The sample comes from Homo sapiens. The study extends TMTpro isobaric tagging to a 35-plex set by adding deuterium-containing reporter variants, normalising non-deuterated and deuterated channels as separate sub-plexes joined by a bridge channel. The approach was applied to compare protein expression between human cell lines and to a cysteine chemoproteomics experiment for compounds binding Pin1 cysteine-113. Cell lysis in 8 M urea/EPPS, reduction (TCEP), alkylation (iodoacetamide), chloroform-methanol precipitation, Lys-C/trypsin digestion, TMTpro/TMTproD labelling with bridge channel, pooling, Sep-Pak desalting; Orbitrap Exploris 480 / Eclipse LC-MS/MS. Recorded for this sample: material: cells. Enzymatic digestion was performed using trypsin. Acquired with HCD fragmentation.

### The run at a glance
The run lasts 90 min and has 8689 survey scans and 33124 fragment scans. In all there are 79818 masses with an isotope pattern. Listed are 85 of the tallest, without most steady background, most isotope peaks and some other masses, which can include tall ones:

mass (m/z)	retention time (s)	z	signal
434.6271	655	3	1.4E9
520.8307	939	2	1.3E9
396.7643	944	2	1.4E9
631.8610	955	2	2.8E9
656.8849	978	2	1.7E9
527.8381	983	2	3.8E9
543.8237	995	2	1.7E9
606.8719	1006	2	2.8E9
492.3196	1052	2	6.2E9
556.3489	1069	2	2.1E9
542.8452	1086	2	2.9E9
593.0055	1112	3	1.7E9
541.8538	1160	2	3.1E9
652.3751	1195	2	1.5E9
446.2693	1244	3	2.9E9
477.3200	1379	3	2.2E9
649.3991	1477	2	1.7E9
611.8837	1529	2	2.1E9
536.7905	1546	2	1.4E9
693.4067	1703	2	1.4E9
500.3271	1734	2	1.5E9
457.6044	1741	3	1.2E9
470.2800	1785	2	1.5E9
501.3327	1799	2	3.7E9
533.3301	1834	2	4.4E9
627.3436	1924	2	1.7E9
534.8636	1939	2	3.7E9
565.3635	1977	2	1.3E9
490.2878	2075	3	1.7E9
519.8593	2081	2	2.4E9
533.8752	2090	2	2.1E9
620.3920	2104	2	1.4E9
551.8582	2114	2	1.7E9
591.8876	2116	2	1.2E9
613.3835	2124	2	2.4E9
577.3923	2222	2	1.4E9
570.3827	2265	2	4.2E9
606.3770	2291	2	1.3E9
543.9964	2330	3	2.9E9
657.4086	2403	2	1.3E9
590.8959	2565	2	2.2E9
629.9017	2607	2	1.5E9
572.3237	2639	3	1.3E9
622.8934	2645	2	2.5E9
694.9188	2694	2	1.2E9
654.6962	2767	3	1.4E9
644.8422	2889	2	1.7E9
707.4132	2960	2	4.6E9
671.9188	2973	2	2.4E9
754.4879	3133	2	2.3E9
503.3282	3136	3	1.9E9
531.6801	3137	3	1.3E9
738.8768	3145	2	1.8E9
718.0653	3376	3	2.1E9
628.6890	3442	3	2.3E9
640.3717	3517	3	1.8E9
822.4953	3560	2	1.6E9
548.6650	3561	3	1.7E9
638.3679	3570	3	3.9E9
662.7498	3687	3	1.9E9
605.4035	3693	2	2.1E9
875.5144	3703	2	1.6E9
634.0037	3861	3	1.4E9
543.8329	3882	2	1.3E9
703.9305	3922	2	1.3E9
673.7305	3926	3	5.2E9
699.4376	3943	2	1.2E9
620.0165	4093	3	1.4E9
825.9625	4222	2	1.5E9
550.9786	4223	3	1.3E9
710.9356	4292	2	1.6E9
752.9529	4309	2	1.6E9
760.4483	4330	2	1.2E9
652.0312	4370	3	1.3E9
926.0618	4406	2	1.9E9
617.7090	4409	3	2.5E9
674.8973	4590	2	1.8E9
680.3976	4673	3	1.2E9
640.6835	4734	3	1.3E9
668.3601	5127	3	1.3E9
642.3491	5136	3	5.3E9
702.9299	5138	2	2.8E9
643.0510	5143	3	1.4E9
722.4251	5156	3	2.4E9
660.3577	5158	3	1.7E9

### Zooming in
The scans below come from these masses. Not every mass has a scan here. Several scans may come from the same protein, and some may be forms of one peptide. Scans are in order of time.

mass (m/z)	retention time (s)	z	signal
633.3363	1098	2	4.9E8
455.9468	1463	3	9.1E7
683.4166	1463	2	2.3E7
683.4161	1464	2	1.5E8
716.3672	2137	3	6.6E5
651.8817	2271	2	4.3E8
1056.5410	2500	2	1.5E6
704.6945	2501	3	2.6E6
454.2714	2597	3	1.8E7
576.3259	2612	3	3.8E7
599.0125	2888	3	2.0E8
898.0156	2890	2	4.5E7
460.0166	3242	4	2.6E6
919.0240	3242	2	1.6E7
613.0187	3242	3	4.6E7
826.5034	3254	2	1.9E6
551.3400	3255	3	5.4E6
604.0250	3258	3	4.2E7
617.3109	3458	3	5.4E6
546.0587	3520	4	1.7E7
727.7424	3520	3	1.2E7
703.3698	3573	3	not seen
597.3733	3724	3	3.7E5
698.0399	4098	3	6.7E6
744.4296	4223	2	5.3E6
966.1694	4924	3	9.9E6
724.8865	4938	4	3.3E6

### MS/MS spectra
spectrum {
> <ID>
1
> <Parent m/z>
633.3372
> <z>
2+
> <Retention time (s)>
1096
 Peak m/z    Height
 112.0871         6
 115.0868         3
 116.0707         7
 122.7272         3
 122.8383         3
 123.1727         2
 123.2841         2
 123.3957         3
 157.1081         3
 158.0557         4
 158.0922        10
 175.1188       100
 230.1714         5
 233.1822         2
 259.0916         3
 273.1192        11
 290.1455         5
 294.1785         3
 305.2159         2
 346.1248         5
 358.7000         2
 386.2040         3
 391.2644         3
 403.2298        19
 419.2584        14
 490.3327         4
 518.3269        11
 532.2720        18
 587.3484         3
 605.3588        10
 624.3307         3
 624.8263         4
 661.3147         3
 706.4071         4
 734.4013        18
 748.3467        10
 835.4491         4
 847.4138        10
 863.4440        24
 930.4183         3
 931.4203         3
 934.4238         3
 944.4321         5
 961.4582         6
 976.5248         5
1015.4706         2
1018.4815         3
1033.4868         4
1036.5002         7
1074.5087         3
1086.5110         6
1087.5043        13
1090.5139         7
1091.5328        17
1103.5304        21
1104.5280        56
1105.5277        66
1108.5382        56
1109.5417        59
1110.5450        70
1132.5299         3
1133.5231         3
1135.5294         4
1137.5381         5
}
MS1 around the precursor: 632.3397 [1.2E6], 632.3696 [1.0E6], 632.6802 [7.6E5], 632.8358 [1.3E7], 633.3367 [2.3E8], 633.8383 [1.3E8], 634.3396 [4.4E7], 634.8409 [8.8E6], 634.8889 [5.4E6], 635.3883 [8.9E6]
Assignment: (tmtpro)-NVSEELDR
Match confidence: very high, 99%
From: Splicing factor 3B subunit 3 (SF3B3, Q15393)
Peak labels:
* 175.12 = y1
* 863.44 = b5
* 403.23 = y3
* 734.40 = b4
* 532.27 = y4
* 419.26 = b1
* 518.33 = b2
* 273.12 = y2-NH3
* 748.35 = y6
* 158.09 = y1-NH3
* 605.36 = b3
* 847.41 = y7
* 112.09 = R-NH3 immonium
* 346.12 = internal SEE
* 976.52 = b6
* 290.15 = y2
* 490.33 = a2
* 835.45 = a5
* 624.83 = prec-NH3++
* 706.41 = a4
* 386.20 = y3-NH3
* 587.35 = b3-H2O
* 624.33 = prec-H2O++
* 661.31 = y5
* 391.26 = a1
* 157.11 = y1-H2O
* 305.22 = tag ion

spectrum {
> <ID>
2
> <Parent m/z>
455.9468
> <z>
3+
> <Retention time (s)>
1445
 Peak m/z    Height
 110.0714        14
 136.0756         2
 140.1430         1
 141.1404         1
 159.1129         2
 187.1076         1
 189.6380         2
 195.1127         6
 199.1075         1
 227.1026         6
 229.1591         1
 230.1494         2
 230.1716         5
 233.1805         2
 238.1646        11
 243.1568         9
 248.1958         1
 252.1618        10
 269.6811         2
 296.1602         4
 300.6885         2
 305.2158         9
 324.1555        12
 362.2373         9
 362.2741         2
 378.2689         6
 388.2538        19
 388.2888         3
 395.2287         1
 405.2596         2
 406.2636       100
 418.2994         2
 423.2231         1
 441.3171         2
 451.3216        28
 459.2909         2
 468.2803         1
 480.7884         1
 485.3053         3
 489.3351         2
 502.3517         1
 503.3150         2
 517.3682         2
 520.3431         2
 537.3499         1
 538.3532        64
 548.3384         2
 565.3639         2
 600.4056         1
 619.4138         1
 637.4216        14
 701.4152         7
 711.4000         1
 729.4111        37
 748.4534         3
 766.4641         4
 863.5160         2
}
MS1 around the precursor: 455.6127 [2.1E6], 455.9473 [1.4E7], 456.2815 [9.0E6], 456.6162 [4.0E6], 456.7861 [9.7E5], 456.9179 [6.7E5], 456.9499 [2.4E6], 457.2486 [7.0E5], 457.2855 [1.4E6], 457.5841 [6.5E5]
Assignment: (tmtpro)-TPPEVSK(tmtpro)
Match confidence: very high, 99%
From: Splicing factor 3B subunit 3 (SF3B3, Q15393)
Peak labels:
* 406.26 = b1
* 538.35 = y2
* 729.41 = b4
* 451.32 = y1
* 637.42 = y3
* 324.16 = internal PPE
* 305.22 = tag ion
* 701.42 = a4
* 378.27 = a1
* 227.10 = internal PE
* 195.11 = internal PP
* 766.46 = y4
* 748.45 = y4-H2O
* 485.31 = b2-H2O
* 159.11 = internal VS-CO
* 863.52 = y5
* 503.32 = b2
* 520.34 = y2-H2O
* 269.68 = y2++
* 619.41 = y3-H2O
* 199.11 = internal PE-CO
* 187.11 = internal VS
* 423.22 = internal PPEV
* 480.79 = y6++
* 711.40 = b4-H2O

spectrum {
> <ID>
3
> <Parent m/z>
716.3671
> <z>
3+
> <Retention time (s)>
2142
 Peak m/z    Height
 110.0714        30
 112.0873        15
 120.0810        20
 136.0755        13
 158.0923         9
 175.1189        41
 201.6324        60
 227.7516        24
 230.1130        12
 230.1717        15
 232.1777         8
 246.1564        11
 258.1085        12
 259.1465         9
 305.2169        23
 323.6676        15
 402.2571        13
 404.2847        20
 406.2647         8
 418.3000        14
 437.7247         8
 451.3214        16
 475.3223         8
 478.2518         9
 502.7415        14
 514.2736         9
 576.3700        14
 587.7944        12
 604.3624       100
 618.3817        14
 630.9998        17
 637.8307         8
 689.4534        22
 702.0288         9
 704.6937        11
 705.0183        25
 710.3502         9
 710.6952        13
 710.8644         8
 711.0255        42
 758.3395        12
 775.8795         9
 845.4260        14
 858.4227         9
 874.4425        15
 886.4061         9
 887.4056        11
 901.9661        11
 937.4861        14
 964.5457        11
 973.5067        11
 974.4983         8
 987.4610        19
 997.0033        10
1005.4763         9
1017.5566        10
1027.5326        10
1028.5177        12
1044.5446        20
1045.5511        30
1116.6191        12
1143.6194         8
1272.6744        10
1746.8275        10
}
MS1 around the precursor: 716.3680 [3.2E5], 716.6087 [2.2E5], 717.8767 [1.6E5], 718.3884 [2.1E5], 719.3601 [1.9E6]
Assignment: QEALREFVAVTGAEEDRAR
Match confidence: very high, 99%
From: NSFL1 cofactor p47 (NSFL1C, Q9UNZ2)
Peak labels:
* 201.63 = y3++
* 175.12 = y1
* 120.08 = F immonium
* 1044.54 = b9
* 323.67 = y5++
* 874.44 = b7
* 112.09 = R-NH3 immonium
* 502.74 = y9++
* 402.26 = y3
* 710.70 = prec-NH3+++
* 587.79 = y11++
* 758.34 = y6-NH3
* 230.11 = a2
* 258.11 = b2
* 246.16 = y2
* 973.51 = b8
* 158.09 = y1-NH3
* 478.25 = b8-H2O++
* 259.15 = y4++
* 886.41 = y8-NH3
* 437.72 = b7++
* 1143.62 = b10
* 710.86 = y13++

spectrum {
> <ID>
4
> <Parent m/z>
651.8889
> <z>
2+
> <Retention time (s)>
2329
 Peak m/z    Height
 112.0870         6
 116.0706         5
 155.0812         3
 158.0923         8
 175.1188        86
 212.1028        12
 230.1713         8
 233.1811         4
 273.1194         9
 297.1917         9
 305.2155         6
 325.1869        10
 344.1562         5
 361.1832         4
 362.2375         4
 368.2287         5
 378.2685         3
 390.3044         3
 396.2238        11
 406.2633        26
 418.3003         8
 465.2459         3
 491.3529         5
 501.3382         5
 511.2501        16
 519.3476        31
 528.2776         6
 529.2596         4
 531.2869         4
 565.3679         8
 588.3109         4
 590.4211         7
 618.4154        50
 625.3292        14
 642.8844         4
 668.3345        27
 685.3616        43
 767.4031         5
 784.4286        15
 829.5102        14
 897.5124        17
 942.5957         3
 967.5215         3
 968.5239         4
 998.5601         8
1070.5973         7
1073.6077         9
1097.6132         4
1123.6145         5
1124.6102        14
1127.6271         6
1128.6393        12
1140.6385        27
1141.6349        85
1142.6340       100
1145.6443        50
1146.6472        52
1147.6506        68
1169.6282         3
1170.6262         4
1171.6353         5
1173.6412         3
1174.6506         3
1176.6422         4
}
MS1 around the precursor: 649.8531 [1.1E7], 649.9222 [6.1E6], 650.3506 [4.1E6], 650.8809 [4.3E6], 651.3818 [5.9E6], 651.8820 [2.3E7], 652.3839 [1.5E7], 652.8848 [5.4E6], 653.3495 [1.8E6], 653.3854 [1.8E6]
Assignment: (tmtpro)-TIVPGGLADR
Match confidence: very high, 99%
From: InaD-like protein (PATJ, Q8NI35)
Peak labels:
* 175.12 = y1
* 618.42 = b3
* 685.36 = y7
* 519.35 = b2
* 668.33 = y7-NH3
* 406.26 = b1
* 897.51 = y9
* 511.25 = internal PGGLAD
* 784.43 = y8
* 829.51 = b6
* 212.10 = internal PGG
* 396.22 = internal PGGLA
* 325.19 = internal PGGL
* 273.12 = y2-NH3
* 158.09 = y1-NH3
* 590.42 = a3
* 112.09 = R-NH3 immonium
* 305.22 = tag ion
* 344.16 = y3-NH3
* 491.35 = a2
* 767.40 = y8-NH3
* 501.34 = b2-H2O
* 642.88 = prec-H2O++
* 531.29 = y5
* 361.18 = y3
* 588.31 = y6
* 378.27 = a1
* 942.60 = b7

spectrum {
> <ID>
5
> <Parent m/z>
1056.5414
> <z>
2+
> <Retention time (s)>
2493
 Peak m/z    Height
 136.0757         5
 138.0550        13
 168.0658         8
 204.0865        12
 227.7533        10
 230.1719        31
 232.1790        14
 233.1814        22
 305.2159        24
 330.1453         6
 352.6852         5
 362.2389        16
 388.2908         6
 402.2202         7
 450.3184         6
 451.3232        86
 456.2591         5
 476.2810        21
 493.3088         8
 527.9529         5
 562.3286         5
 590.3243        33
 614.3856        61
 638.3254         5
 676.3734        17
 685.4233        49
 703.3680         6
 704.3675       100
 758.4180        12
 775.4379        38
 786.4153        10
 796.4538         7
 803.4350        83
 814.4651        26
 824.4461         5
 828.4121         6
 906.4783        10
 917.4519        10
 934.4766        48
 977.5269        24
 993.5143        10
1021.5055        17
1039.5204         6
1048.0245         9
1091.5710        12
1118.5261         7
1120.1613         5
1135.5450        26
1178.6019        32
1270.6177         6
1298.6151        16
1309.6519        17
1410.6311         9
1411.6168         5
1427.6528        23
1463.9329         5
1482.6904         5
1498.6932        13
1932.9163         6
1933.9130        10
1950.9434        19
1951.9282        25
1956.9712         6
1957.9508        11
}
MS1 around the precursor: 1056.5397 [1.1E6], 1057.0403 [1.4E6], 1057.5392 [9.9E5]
Assignment: (tmtpro)-GNNNVMSNYEAYK(tmtpro)
Match confidence: very high, 99%
From: ATP-dependent RNA helicase DDX42 (DDX42, Q86XP3)
Peak labels:
* 704.37 = b4
* 451.32 = y1
* 803.44 = b5
* 614.39 = y2
* 685.42 = y3
* 934.48 = b6
* 775.44 = a5
* 590.32 = b3
* 1178.60 = y7
* 1135.55 = b8
* 814.47 = y4
* 977.53 = y5
* 305.22 = tag ion
* 1427.65 = b10
* 476.28 = b2
* 676.37 = a4
* 1309.65 = y8
* 1021.51 = b7
* 362.24 = b1
* 1298.62 = b9
* 1498.69 = b11
* 1091.57 = y6
* 993.51 = a7
* 906.48 = a6
* 786.42 = b5-NH3
* 917.45 = b6-NH3
* 1410.63 = b10-NH3
* 1048.02 = prec-NH3++
* 1118.53 = b8-NH3
* 796.45 = y4-H2O
* 1270.62 = a9
* 562.33 = a3
* 136.08 = Y immonium

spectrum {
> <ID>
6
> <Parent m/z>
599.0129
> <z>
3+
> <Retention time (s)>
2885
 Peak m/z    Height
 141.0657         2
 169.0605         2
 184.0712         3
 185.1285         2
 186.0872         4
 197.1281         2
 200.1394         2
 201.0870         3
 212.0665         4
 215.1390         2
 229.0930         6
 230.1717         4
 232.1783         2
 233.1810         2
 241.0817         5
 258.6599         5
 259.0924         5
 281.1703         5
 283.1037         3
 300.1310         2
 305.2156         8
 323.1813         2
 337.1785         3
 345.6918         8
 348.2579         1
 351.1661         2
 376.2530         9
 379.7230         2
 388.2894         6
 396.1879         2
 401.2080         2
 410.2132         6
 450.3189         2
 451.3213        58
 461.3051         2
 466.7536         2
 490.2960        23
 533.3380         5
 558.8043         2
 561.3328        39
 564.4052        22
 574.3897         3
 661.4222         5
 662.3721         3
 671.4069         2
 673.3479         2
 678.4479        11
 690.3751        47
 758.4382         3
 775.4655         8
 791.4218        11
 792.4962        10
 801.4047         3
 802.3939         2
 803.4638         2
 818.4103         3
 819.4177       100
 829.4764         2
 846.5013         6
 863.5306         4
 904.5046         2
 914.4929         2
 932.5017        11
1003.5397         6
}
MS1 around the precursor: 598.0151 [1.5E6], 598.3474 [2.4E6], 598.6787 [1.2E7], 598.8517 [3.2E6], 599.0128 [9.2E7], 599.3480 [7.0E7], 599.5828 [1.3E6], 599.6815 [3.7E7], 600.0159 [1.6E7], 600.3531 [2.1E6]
Assignment: (tmtpro)-ANAEELANNLK(tmtpro)
Match confidence: very high, 99%
From: ATP-dependent RNA helicase DDX42 (DDX42, Q86XP3)
Peak labels:
* 819.42 = b5
* 451.32 = y1
* 690.38 = b4
* 561.33 = b3
* 490.30 = b2
* 564.41 = y2
* 932.50 = b6
* 678.45 = y3
* 791.42 = a5
* 792.50 = y4
* 376.25 = b1
* 775.47 = y4-NH3
* 305.22 = tag ion
* 1003.54 = b7
* 846.50 = y5-NH3
* 229.09 = internal NN
* 241.08 = internal EE-H2O
* 259.09 = internal EE
* 533.34 = a3
* 661.42 = y3-NH3
* 186.09 = internal NA
* 863.53 = y5
* 201.09 = internal AE
* 801.40 = b5-H2O
* 904.50 = a6
* 300.13 = internal ANN
* 673.35 = b4-NH3
* 802.39 = b5-NH3
* 185.13 = internal LA
* 914.49 = b6-H2O
* 348.26 = a1

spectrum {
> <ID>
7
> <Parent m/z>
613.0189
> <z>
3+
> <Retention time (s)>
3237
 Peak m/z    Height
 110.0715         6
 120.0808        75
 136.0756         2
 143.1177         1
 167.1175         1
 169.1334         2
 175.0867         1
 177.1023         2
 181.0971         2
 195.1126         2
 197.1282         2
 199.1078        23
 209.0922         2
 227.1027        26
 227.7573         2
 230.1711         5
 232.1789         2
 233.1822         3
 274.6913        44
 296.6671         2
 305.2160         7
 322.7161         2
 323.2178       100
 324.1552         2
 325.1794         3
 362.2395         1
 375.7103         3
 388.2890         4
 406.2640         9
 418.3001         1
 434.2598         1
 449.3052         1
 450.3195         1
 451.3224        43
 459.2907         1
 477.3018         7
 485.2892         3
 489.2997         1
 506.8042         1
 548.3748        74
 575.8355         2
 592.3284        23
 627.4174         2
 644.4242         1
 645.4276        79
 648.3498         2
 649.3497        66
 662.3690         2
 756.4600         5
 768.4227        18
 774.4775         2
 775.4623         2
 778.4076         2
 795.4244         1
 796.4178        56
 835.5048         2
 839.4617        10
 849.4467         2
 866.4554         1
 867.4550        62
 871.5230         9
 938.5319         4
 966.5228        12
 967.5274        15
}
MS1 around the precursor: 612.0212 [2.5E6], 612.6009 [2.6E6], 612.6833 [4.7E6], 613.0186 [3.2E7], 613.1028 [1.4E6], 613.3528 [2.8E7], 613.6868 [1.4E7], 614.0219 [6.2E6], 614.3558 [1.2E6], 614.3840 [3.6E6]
Assignment: (tmtpro)-TADGFAVPEPPK(tmtpro)
Match confidence: very high, 99%
From: ATP-dependent RNA helicase DDX42 (DDX42, Q86XP3)
Peak labels:
* 323.22 = y3++
* 645.43 = y3
* 120.08 = F immonium
* 548.37 = y2
* 649.35 = b4
* 867.46 = b6
* 796.42 = b5
* 274.69 = y2++
* 451.32 = y1
* 227.10 = internal PE
* 592.33 = b3
* 199.11 = internal PE-CO
* 768.42 = a5
* 966.52 = b7
* 839.46 = a6
* 406.26 = b1
* 871.52 = y5
* 305.22 = tag ion
* 477.30 = b2
* 756.46 = y4-H2O
* 938.53 = a7
* 209.09 = internal PE-H2O
* 774.48 = y4
* 627.42 = y3-H2O
* 849.45 = b6-H2O
* 197.13 = internal VP
* 324.16 = internal PEP
* 195.11 = internal PP
* 778.41 = b5-H2O
* 169.13 = internal VP-CO
* 449.31 = a2
* 167.12 = internal PP-CO
* 459.29 = b2-H2O

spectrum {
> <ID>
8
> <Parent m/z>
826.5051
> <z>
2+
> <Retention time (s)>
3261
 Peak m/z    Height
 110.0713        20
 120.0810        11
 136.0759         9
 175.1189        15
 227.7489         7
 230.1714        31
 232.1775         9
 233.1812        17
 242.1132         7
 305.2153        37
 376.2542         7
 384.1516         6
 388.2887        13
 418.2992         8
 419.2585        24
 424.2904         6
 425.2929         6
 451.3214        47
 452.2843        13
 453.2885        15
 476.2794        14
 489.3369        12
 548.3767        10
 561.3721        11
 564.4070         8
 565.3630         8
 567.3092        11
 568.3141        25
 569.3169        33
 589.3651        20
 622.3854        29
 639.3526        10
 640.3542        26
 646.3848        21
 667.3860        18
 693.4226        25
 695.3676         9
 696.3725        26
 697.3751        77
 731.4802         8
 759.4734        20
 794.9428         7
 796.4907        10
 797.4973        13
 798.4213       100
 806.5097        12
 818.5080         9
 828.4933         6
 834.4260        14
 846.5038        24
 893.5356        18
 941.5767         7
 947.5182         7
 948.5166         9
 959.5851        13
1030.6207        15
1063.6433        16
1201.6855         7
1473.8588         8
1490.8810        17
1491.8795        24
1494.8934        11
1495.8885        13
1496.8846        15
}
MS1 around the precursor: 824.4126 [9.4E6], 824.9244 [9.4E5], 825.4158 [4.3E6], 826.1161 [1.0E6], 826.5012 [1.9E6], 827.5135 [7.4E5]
Assignment: (tmtpro)-NGLGLSLAGNK(tmtpro)
Match confidence: very high, 99%
From: InaD-like protein (PATJ, Q8NI35)
Peak labels:
* 451.32 = y1
* 305.22 = tag ion
* 622.39 = y3
* 693.42 = y4
* 846.50 = b6
* 419.26 = b1
* 646.38 = b4
* 759.47 = b5
* 589.37 = b3
* 893.54 = y6
* 1063.64 = y8
* 1030.62 = b8
* 476.28 = b2
* 959.59 = b7
* 806.51 = y5
* 561.37 = a3
* 818.51 = a6
* 565.36 = y2
* 941.58 = b7-H2O
* 1201.69 = b10
* 828.49 = b6-H2O

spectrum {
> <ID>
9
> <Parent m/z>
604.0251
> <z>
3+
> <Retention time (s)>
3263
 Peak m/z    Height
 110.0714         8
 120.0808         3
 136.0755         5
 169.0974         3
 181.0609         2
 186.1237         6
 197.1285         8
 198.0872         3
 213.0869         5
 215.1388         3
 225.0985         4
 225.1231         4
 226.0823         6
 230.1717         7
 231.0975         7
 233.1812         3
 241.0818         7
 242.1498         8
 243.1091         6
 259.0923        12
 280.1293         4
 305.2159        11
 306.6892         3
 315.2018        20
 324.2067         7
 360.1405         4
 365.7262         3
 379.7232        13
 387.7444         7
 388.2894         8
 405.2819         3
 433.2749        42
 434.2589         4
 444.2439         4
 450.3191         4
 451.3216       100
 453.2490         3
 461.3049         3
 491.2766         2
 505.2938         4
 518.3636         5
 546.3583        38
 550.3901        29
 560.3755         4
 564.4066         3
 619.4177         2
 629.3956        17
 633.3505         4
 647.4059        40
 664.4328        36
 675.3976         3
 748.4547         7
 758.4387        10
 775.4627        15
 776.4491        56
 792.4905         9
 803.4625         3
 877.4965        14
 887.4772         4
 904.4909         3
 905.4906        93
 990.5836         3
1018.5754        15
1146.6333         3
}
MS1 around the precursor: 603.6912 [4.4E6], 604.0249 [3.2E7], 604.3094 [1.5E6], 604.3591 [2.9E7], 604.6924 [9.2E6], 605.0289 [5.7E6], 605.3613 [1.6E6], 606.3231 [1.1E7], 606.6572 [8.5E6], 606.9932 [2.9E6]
Assignment: (tmtpro)-QLTEELQNVK(tmtpro)
Match confidence: very high, 99%
From: Syntaxin-binding protein 4 (STXBP4, Q6ZWJ1)
Peak labels:
* 451.32 = y1
* 905.49 = b5
* 776.45 = b4
* 433.27 = b1
* 647.41 = b3
* 546.36 = b2
* 664.43 = y3
* 550.39 = y2
* 629.40 = b3-H2O
* 775.46 = y4-NH3
* 1018.58 = b6
* 877.50 = a5
* 259.09 = internal EE
* 305.22 = tag ion
* 758.44 = b4-H2O
* 792.49 = y4
* 197.13 = internal LT-H2O
* 242.15 = internal LQ
* 324.21 = y3-NH3++
* 241.08 = internal EE-H2O
* 231.10 = internal TE
* 748.45 = a4
* 243.11 = internal QN
* 213.09 = internal TE-H2O
* 518.36 = a2
* 360.14 = internal TEE
* 887.48 = b5-H2O
* 405.28 = a1
* 215.14 = internal LT
* 1146.63 = b7
* 990.58 = a6

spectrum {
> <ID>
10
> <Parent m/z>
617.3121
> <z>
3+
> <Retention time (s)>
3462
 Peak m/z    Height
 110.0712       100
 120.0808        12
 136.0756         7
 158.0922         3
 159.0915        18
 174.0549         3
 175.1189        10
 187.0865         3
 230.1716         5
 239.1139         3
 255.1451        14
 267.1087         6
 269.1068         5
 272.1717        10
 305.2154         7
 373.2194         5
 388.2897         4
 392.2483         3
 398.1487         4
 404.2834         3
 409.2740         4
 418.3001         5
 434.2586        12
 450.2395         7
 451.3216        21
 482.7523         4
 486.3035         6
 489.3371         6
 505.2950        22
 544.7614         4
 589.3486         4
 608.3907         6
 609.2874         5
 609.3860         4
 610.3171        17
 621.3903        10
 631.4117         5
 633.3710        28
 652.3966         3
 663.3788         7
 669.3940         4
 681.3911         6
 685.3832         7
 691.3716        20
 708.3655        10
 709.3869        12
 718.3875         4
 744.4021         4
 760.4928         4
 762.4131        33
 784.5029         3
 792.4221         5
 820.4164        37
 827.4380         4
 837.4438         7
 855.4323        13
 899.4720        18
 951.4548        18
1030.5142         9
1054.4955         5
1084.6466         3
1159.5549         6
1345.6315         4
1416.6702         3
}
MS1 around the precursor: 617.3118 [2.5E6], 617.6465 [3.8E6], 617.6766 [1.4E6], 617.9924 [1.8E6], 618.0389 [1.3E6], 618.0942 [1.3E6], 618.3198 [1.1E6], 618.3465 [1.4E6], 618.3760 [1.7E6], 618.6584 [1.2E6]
Assignment: (tmtpro)-EAWEMHEFLTPR
Match confidence: very high, 99%
From: InaD-like protein (PATJ, Q8NI35)
Peak labels:
* 110.07 = H immonium
* 820.42 = b4
* 762.41 = y6
* 633.37 = y5
* 505.30 = b2
* 691.37 = b3
* 951.45 = b5
* 159.09 = W immonium
* 899.47 = y7
* 255.15 = y2-NH3
* 434.26 = b1
* 120.08 = F immonium
* 175.12 = y1
* 272.17 = y2
* 1030.51 = y8
* 305.22 = tag ion
* 450.24 = y7++
* 663.38 = a3
* 1159.55 = y9
* 486.30 = y4
* 267.11 = internal HE
* 609.29 = b7++
* 792.42 = a4
* 269.11 = internal MH
* 373.22 = y3
* 744.40 = y6-H2O
* 1345.63 = y10
* 544.76 = b6++
* 398.15 = internal EMH
* 158.09 = y1-NH3
* 239.11 = internal HE-CO
* 1416.67 = y11

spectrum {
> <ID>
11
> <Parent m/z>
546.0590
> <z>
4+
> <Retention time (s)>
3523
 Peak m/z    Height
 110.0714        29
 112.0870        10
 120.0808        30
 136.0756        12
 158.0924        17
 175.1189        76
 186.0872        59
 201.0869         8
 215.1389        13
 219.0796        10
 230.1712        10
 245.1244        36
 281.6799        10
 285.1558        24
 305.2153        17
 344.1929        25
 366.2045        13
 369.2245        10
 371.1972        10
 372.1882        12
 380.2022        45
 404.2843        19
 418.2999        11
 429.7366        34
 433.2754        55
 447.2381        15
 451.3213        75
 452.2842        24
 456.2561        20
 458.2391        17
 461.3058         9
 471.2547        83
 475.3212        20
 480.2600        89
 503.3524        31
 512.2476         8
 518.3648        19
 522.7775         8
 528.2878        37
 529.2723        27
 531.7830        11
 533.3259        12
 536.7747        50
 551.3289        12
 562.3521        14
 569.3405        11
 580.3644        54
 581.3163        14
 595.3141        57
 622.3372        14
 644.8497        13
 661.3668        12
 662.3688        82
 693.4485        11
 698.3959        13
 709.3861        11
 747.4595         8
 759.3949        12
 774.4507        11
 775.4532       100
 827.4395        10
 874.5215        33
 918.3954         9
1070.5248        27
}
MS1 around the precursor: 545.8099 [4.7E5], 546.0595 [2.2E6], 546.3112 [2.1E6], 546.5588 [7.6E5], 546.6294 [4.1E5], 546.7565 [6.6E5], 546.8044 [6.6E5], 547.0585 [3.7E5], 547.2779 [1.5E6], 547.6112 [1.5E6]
Assignment: (tmtpro)-ETSHVTMVVAELEK(tmtpro)
Match confidence: very high, 99%
From: E3 ubiquitin-protein transferase MAEA (MAEA, Q7L5Y9)
Peak labels:
* 480.26 = b6++
* 471.25 = b6-H2O++
* 451.32 = y1
* 595.31 = b8++
* 580.36 = y2
* 536.77 = b7-H2O++
* 380.20 = b4++
* 429.74 = b5++
* 110.07 = H immonium
* 305.22 = tag ion
* 622.34 = b3
* 562.35 = y2-H2O
* 644.85 = b9++
* 759.39 = b4
* 693.45 = y3
* 281.68 = y2-H2O++
* 371.20 = b4-H2O++
* 201.09 = internal AE

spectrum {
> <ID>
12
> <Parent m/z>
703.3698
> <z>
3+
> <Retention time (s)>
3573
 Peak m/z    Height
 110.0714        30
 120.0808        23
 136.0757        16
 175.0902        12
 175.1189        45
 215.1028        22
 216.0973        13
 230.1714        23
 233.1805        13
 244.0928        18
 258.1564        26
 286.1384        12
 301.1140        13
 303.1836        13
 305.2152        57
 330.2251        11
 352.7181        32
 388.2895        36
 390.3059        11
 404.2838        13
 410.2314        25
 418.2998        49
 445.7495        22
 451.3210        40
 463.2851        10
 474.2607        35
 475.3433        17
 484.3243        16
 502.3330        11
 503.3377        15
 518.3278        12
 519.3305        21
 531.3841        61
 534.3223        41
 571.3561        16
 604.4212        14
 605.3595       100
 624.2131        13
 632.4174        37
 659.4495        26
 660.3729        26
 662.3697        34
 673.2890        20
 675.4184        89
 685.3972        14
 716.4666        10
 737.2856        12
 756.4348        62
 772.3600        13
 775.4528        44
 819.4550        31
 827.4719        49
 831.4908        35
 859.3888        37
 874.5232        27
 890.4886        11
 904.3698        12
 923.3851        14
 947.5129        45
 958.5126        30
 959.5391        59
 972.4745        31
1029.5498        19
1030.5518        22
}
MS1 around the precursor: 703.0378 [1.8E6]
Assignment: (tmtpro)-LIQGDQILSVNGEDM(ox)R
Match confidence: very high, 99%
From: InaD-like protein (PATJ, Q8NI35)
Peak labels:
* 531.38 = b2
* 959.54 = b6
* 305.22 = tag ion
* 418.30 = b1
* 175.12 = y1
* 859.39 = y8-CH4SO
* 831.49 = b5
* 972.47 = y9-CH4SO
* 659.45 = b3
* 258.16 = y2-CH4SO
* 673.29 = y6-CH4SO
* 923.39 = y8
* 772.36 = y7-CH4SO
* 737.29 = y6
* 390.31 = a1
* 716.47 = b4

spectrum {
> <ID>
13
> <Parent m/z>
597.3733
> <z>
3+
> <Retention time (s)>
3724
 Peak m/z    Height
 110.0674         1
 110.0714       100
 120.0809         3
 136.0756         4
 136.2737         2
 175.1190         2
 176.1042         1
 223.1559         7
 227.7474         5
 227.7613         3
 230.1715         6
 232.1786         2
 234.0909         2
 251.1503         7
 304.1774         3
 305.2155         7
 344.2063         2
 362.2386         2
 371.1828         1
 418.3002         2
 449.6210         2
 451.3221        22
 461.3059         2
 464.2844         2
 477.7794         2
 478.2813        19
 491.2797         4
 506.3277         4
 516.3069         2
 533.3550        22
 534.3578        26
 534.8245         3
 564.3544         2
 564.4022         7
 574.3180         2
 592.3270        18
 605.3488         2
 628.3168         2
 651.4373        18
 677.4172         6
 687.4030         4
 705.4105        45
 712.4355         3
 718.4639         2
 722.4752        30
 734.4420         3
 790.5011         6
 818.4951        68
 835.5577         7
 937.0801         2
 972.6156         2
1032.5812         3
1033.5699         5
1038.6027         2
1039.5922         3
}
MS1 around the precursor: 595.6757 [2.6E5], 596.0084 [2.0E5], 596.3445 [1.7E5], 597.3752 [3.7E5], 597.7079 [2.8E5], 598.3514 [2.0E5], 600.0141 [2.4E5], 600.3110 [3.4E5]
Assignment: (tmtpro)-GETLLHIASIK(tmtpro)
Match confidence: very high, 99%
From: BRCA1-associated RING domain protein 1 (BARD1, Q99728)
Peak labels:
* 110.07 = H immonium
* 818.50 = b5
* 705.41 = b4
* 722.48 = y4
* 451.32 = y1
* 478.28 = b6++
* 592.33 = b3
* 651.44 = y3
* 564.40 = y2
* 251.15 = internal LH
* 835.56 = y5
* 305.22 = tag ion
* 223.16 = internal LH-CO
* 790.50 = a5
* 677.42 = a4
* 491.28 = b2
* 687.40 = b4-H2O
* 534.82 = b7++
* 574.32 = b3-H2O
* 972.62 = y6
* 362.24 = b1

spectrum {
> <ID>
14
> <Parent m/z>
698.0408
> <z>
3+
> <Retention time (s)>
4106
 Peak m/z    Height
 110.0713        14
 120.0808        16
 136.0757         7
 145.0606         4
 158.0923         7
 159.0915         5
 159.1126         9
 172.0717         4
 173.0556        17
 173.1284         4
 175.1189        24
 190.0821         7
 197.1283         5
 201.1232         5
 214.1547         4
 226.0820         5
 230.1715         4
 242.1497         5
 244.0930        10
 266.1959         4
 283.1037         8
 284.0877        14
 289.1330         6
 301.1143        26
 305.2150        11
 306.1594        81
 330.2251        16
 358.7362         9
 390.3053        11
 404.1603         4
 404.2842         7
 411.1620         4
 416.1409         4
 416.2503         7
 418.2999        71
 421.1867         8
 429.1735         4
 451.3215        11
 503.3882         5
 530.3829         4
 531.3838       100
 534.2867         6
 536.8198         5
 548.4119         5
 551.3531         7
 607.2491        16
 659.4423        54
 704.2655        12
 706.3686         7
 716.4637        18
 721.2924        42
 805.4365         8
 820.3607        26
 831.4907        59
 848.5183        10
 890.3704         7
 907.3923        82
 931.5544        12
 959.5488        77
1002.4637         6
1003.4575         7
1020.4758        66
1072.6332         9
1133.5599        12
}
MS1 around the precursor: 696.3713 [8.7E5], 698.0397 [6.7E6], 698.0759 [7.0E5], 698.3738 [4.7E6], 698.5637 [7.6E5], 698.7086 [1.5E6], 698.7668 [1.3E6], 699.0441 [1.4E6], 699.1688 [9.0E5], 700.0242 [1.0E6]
Relative to scan 12, the neutral mass is about 15.99 Da lighter. Shared peaks include that scan's b1, b2, b3, b4, b5, b6 and y1. Moved by the same mass: that scan's y6 to 721.29, y8 to 907.39.
Assignment: (tmtpro)-LIQGDQILSVNGEDMR
Match confidence: very high, 99%
From: InaD-like protein (PATJ, Q8NI35)
Peak labels:
* 531.38 = b2
* 907.39 = y8
* 306.16 = y2
* 959.55 = b6
* 418.30 = b1
* 1020.48 = y9
* 831.49 = b5
* 659.44 = b3
* 721.29 = y6
* 301.11 = internal QGD
* 820.36 = y7
* 175.12 = y1
* 716.46 = b4
* 173.06 = internal GD
* 607.25 = y5
* 704.27 = y6-NH3
* 1133.56 = y10
* 931.55 = a6
* 305.22 = tag ion
* 390.31 = a1
* 244.09 = internal DQ
* 1072.63 = b7
* 421.19 = y3
* 1003.46 = y9-NH3
* 890.37 = y8-NH3
* 158.09 = y1-NH3
* 1002.46 = y9-H2O
* 289.13 = y2-NH3
* 242.15 = internal IQ
* 201.12 = internal LS
* 503.39 = a2
* 429.17 = internal QGDQ
* 214.15 = internal IQ-CO
* 172.07 = internal NG
* 404.16 = y3-NH3
* 416.14 = internal NGED
* 145.06 = internal GD-CO
* 173.13 = internal LS-CO

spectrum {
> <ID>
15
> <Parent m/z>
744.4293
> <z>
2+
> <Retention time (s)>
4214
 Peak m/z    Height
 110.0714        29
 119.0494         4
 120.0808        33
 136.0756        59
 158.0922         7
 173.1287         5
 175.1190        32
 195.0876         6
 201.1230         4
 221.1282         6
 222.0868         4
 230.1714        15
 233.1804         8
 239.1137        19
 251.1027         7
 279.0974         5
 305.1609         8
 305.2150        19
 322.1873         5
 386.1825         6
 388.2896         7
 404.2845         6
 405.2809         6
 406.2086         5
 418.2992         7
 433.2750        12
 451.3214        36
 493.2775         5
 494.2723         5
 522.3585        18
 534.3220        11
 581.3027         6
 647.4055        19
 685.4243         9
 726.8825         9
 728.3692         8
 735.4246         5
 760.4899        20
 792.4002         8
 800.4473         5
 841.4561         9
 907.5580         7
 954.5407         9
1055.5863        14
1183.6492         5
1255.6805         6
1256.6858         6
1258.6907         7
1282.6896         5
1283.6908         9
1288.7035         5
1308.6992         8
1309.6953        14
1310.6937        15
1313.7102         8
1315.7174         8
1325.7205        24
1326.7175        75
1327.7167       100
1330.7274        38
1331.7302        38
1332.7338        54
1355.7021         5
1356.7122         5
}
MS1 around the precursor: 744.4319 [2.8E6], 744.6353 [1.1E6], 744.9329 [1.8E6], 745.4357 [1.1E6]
Assignment: (tmtpro)-QTLLFSATFR
Match confidence: very high, 99%
From: ATP-dependent RNA helicase DDX42 (DDX42, Q86XP3)
Peak labels:
* 120.08 = F immonium
* 175.12 = y1
* 760.49 = b4
* 305.22 = tag ion
* 647.41 = b3
* 1055.59 = y9
* 433.28 = b1
* 534.32 = b2
* 954.54 = y8
* 841.46 = y7
* 305.16 = y2-NH3
* 728.37 = y6
* 907.56 = b5
* 158.09 = y1-NH3
* 581.30 = y5
* 405.28 = a1
* 322.19 = y2
* 406.21 = y3-NH3
* 494.27 = y4
* 735.42 = prec-H2O++

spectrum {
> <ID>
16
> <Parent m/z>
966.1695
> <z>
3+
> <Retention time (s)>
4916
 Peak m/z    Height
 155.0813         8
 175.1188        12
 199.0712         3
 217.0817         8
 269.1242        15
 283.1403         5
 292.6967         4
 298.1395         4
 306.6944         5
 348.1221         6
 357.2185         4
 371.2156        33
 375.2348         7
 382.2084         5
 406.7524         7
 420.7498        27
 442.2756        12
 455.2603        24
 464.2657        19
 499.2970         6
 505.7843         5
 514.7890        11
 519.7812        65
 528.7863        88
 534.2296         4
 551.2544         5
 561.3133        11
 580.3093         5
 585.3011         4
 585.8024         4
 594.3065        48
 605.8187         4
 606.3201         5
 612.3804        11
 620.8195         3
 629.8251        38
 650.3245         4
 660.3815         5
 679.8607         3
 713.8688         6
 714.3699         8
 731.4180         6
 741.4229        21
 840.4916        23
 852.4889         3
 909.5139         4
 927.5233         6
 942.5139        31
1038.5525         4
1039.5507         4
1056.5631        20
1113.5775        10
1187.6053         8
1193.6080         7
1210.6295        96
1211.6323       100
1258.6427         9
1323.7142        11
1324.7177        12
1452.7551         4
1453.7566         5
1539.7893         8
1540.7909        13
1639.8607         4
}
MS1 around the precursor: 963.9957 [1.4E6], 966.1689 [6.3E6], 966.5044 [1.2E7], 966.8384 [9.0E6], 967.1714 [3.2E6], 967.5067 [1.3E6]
Assignment: (tmtpro)-HGLEVSEMAVSELPGNPNAVWTVR
Match confidence: moderate, 80%
Other candidates: (tmtpro)-HGLEVSEMAVSELPNGPNAVWTVR (very low, 20%)
The peaks leave doubt about the order of one residue pair.
From: Splicing factor 3B subunit 3 (SF3B3, Q15393), if the peptide is right
Peak labels for the leading candidate:
* 1211.63 = y11 13C
* 1210.63 = y11
* 528.79 = b7++
* 519.78 = b7-H2O++
* 594.31 = b8++
* 629.83 = b9++
* 371.22 = b4++
* 942.51 = y8
* 420.75 = b5++
* 455.26 = b6-H2O++
* 840.49 = b5
* 741.42 = b4
* 1056.56 = b7
* 464.27 = b6++
* 269.12 = internal PGN
* 1540.79 = y14 13C
* 1324.72 = y12 13C
* 175.12 = y1
* 442.28 = b1
* 612.38 = b3
* 561.31 = y4
* 1323.71 = y12
* 1113.58 = y10
* 1258.64 = b9
* 1187.61 = b8
* 217.08 = internal SE
* 1539.79 = y14
* 155.08 = internal PG
* 714.37 = b11-H2O++ 13C
* 375.23 = y3
* 1193.61 = y11-NH3
* 713.87 = b11-H2O++
* 499.30 = b2
* 348.12 = internal SEM
* 731.42 = y6
* 927.52 = b6
* 1453.76 = y13 13C
* 382.21 = internal LPGN
* 660.38 = y5
* 283.14 = internal PNA
* 551.25 = internal PGNPNA
* 606.32 = y11++ 13C
* 306.69 = b3++
* 1039.55 = b7-H2O 13C
* 1452.76 = y13
* 605.82 = y11++
* 585.80 = b8-H2O++ 13C
* 585.30 = b8-H2O++
* 909.51 = b6-H2O
* 1038.55 = b7-H2O
* 620.82 = b9-H2O++
* 199.07 = internal SE-H2O

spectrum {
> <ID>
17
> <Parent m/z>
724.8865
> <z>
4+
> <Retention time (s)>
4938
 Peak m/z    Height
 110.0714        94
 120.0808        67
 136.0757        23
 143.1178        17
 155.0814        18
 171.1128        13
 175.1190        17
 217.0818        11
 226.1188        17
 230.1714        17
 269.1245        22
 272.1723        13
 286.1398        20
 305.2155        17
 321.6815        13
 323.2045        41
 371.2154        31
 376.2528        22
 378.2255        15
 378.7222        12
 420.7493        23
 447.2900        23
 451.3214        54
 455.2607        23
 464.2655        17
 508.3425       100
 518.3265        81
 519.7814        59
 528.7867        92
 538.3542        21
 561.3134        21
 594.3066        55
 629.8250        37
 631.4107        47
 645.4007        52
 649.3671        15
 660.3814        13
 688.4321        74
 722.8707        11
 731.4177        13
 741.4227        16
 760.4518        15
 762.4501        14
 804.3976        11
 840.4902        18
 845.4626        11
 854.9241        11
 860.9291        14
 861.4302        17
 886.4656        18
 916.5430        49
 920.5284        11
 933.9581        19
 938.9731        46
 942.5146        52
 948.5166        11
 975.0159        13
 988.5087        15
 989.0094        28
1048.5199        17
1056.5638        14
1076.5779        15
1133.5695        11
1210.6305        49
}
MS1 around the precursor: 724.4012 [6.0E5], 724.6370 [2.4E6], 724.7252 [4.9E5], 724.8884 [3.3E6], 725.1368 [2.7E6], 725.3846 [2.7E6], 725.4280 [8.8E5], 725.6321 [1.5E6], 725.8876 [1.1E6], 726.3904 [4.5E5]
Assignment: (tmtpro)-HGLEVSEMAVSELPGNPNAVWTVR
Match confidence: high, 90%
From: Splicing factor 3B subunit 3 (SF3B3, Q15393)
Peak labels:
* 110.07 = H immonium
* 528.79 = b7++
* 519.78 = b7-H2O++
* 594.31 = b8++
* 942.51 = y8
* 1210.63 = y11
* 629.83 = b9++
* 371.22 = b4++
* 420.75 = b5++
* 455.26 = b6-H2O++
* 269.12 = internal PGN
* 561.31 = y4
* 840.49 = b5
* 464.27 = b6++
* 305.22 = tag ion
* 175.12 = y1
* 741.42 = b4
* 1056.56 = b7
* 660.38 = y5
* 731.42 = y6
* 722.87 = b11++
* 845.46 = y7

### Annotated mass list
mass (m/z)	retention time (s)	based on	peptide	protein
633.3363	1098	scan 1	(tmtpro)-NVSEELDR	SF3B3
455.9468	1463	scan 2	(tmtpro)-TPPEVSK(tmtpro)	SF3B3
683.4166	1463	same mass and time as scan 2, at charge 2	(tmtpro)-TPPEVSK(tmtpro)	SF3B3
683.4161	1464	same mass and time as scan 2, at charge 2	(tmtpro)-TPPEVSK(tmtpro)	SF3B3
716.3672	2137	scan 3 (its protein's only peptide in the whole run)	QEALREFVAVTGAEEDRAR	NSFL1C (rests on one peptide)
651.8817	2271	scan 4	(tmtpro)-TIVPGGLADR	PATJ
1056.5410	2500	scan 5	(tmtpro)-GNNNVMSNYEAYK(tmtpro)	DDX42
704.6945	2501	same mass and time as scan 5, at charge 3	(tmtpro)-GNNNVMSNYEAYK(tmtpro)	DDX42
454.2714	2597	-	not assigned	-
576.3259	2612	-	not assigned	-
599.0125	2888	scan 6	(tmtpro)-ANAEELANNLK(tmtpro)	DDX42
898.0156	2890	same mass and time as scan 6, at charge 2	(tmtpro)-ANAEELANNLK(tmtpro)	DDX42
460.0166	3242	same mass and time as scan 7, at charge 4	(tmtpro)-TADGFAVPEPPK(tmtpro)	DDX42
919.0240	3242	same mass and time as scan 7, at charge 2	(tmtpro)-TADGFAVPEPPK(tmtpro)	DDX42
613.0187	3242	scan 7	(tmtpro)-TADGFAVPEPPK(tmtpro)	DDX42
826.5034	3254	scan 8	(tmtpro)-NGLGLSLAGNK(tmtpro)	PATJ
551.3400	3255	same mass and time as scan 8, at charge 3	(tmtpro)-NGLGLSLAGNK(tmtpro)	PATJ
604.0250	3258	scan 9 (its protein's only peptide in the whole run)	(tmtpro)-QLTEELQNVK(tmtpro)	STXBP4 (rests on one peptide)
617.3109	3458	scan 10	(tmtpro)-EAWEMHEFLTPR	PATJ
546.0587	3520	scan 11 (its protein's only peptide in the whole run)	(tmtpro)-ETSHVTMVVAELEK(tmtpro)	MAEA (rests on one peptide)
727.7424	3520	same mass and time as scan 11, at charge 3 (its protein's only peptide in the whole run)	(tmtpro)-ETSHVTMVVAELEK(tmtpro)	MAEA (rests on one peptide)
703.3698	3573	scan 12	(tmtpro)-LIQGDQILSVNGEDM(ox)R	PATJ
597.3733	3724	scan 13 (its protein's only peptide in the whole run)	(tmtpro)-GETLLHIASIK(tmtpro)	BARD1 (rests on one peptide)
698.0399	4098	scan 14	(tmtpro)-LIQGDQILSVNGEDMR	PATJ
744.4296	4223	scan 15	(tmtpro)-QTLLFSATFR	DDX42
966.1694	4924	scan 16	(tmtpro)-HGLEVSEMAVSELPGNPNAVWTVR (uncertain)	SF3B3, if the peptide is right
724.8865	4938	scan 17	(tmtpro)-HGLEVSEMAVSELPGNPNAVWTVR	SF3B3

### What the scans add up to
- Scans 1, 2 and 17: 3 peptides of Splicing factor 3B subunit 3 (SF3B3, Q15393). These scans cover residues 440-463 and 1192-1206 of its 1217 residues. Scan 16 may belong here too.
- Scans 4, 8, 10, 12 and 14: 4 peptides of InaD-like protein (PATJ, Q8NI35). These scans cover residues 274-283, 849-860, 1247-1257 and 1574-1589 of its 1801 residues.
- Scans 5, 6, 7 and 15: 4 peptides of ATP-dependent RNA helicase DDX42 (DDX42, Q86XP3). These scans cover residues 433-442, 509-519, 674-686 and 919-930 of its 938 residues.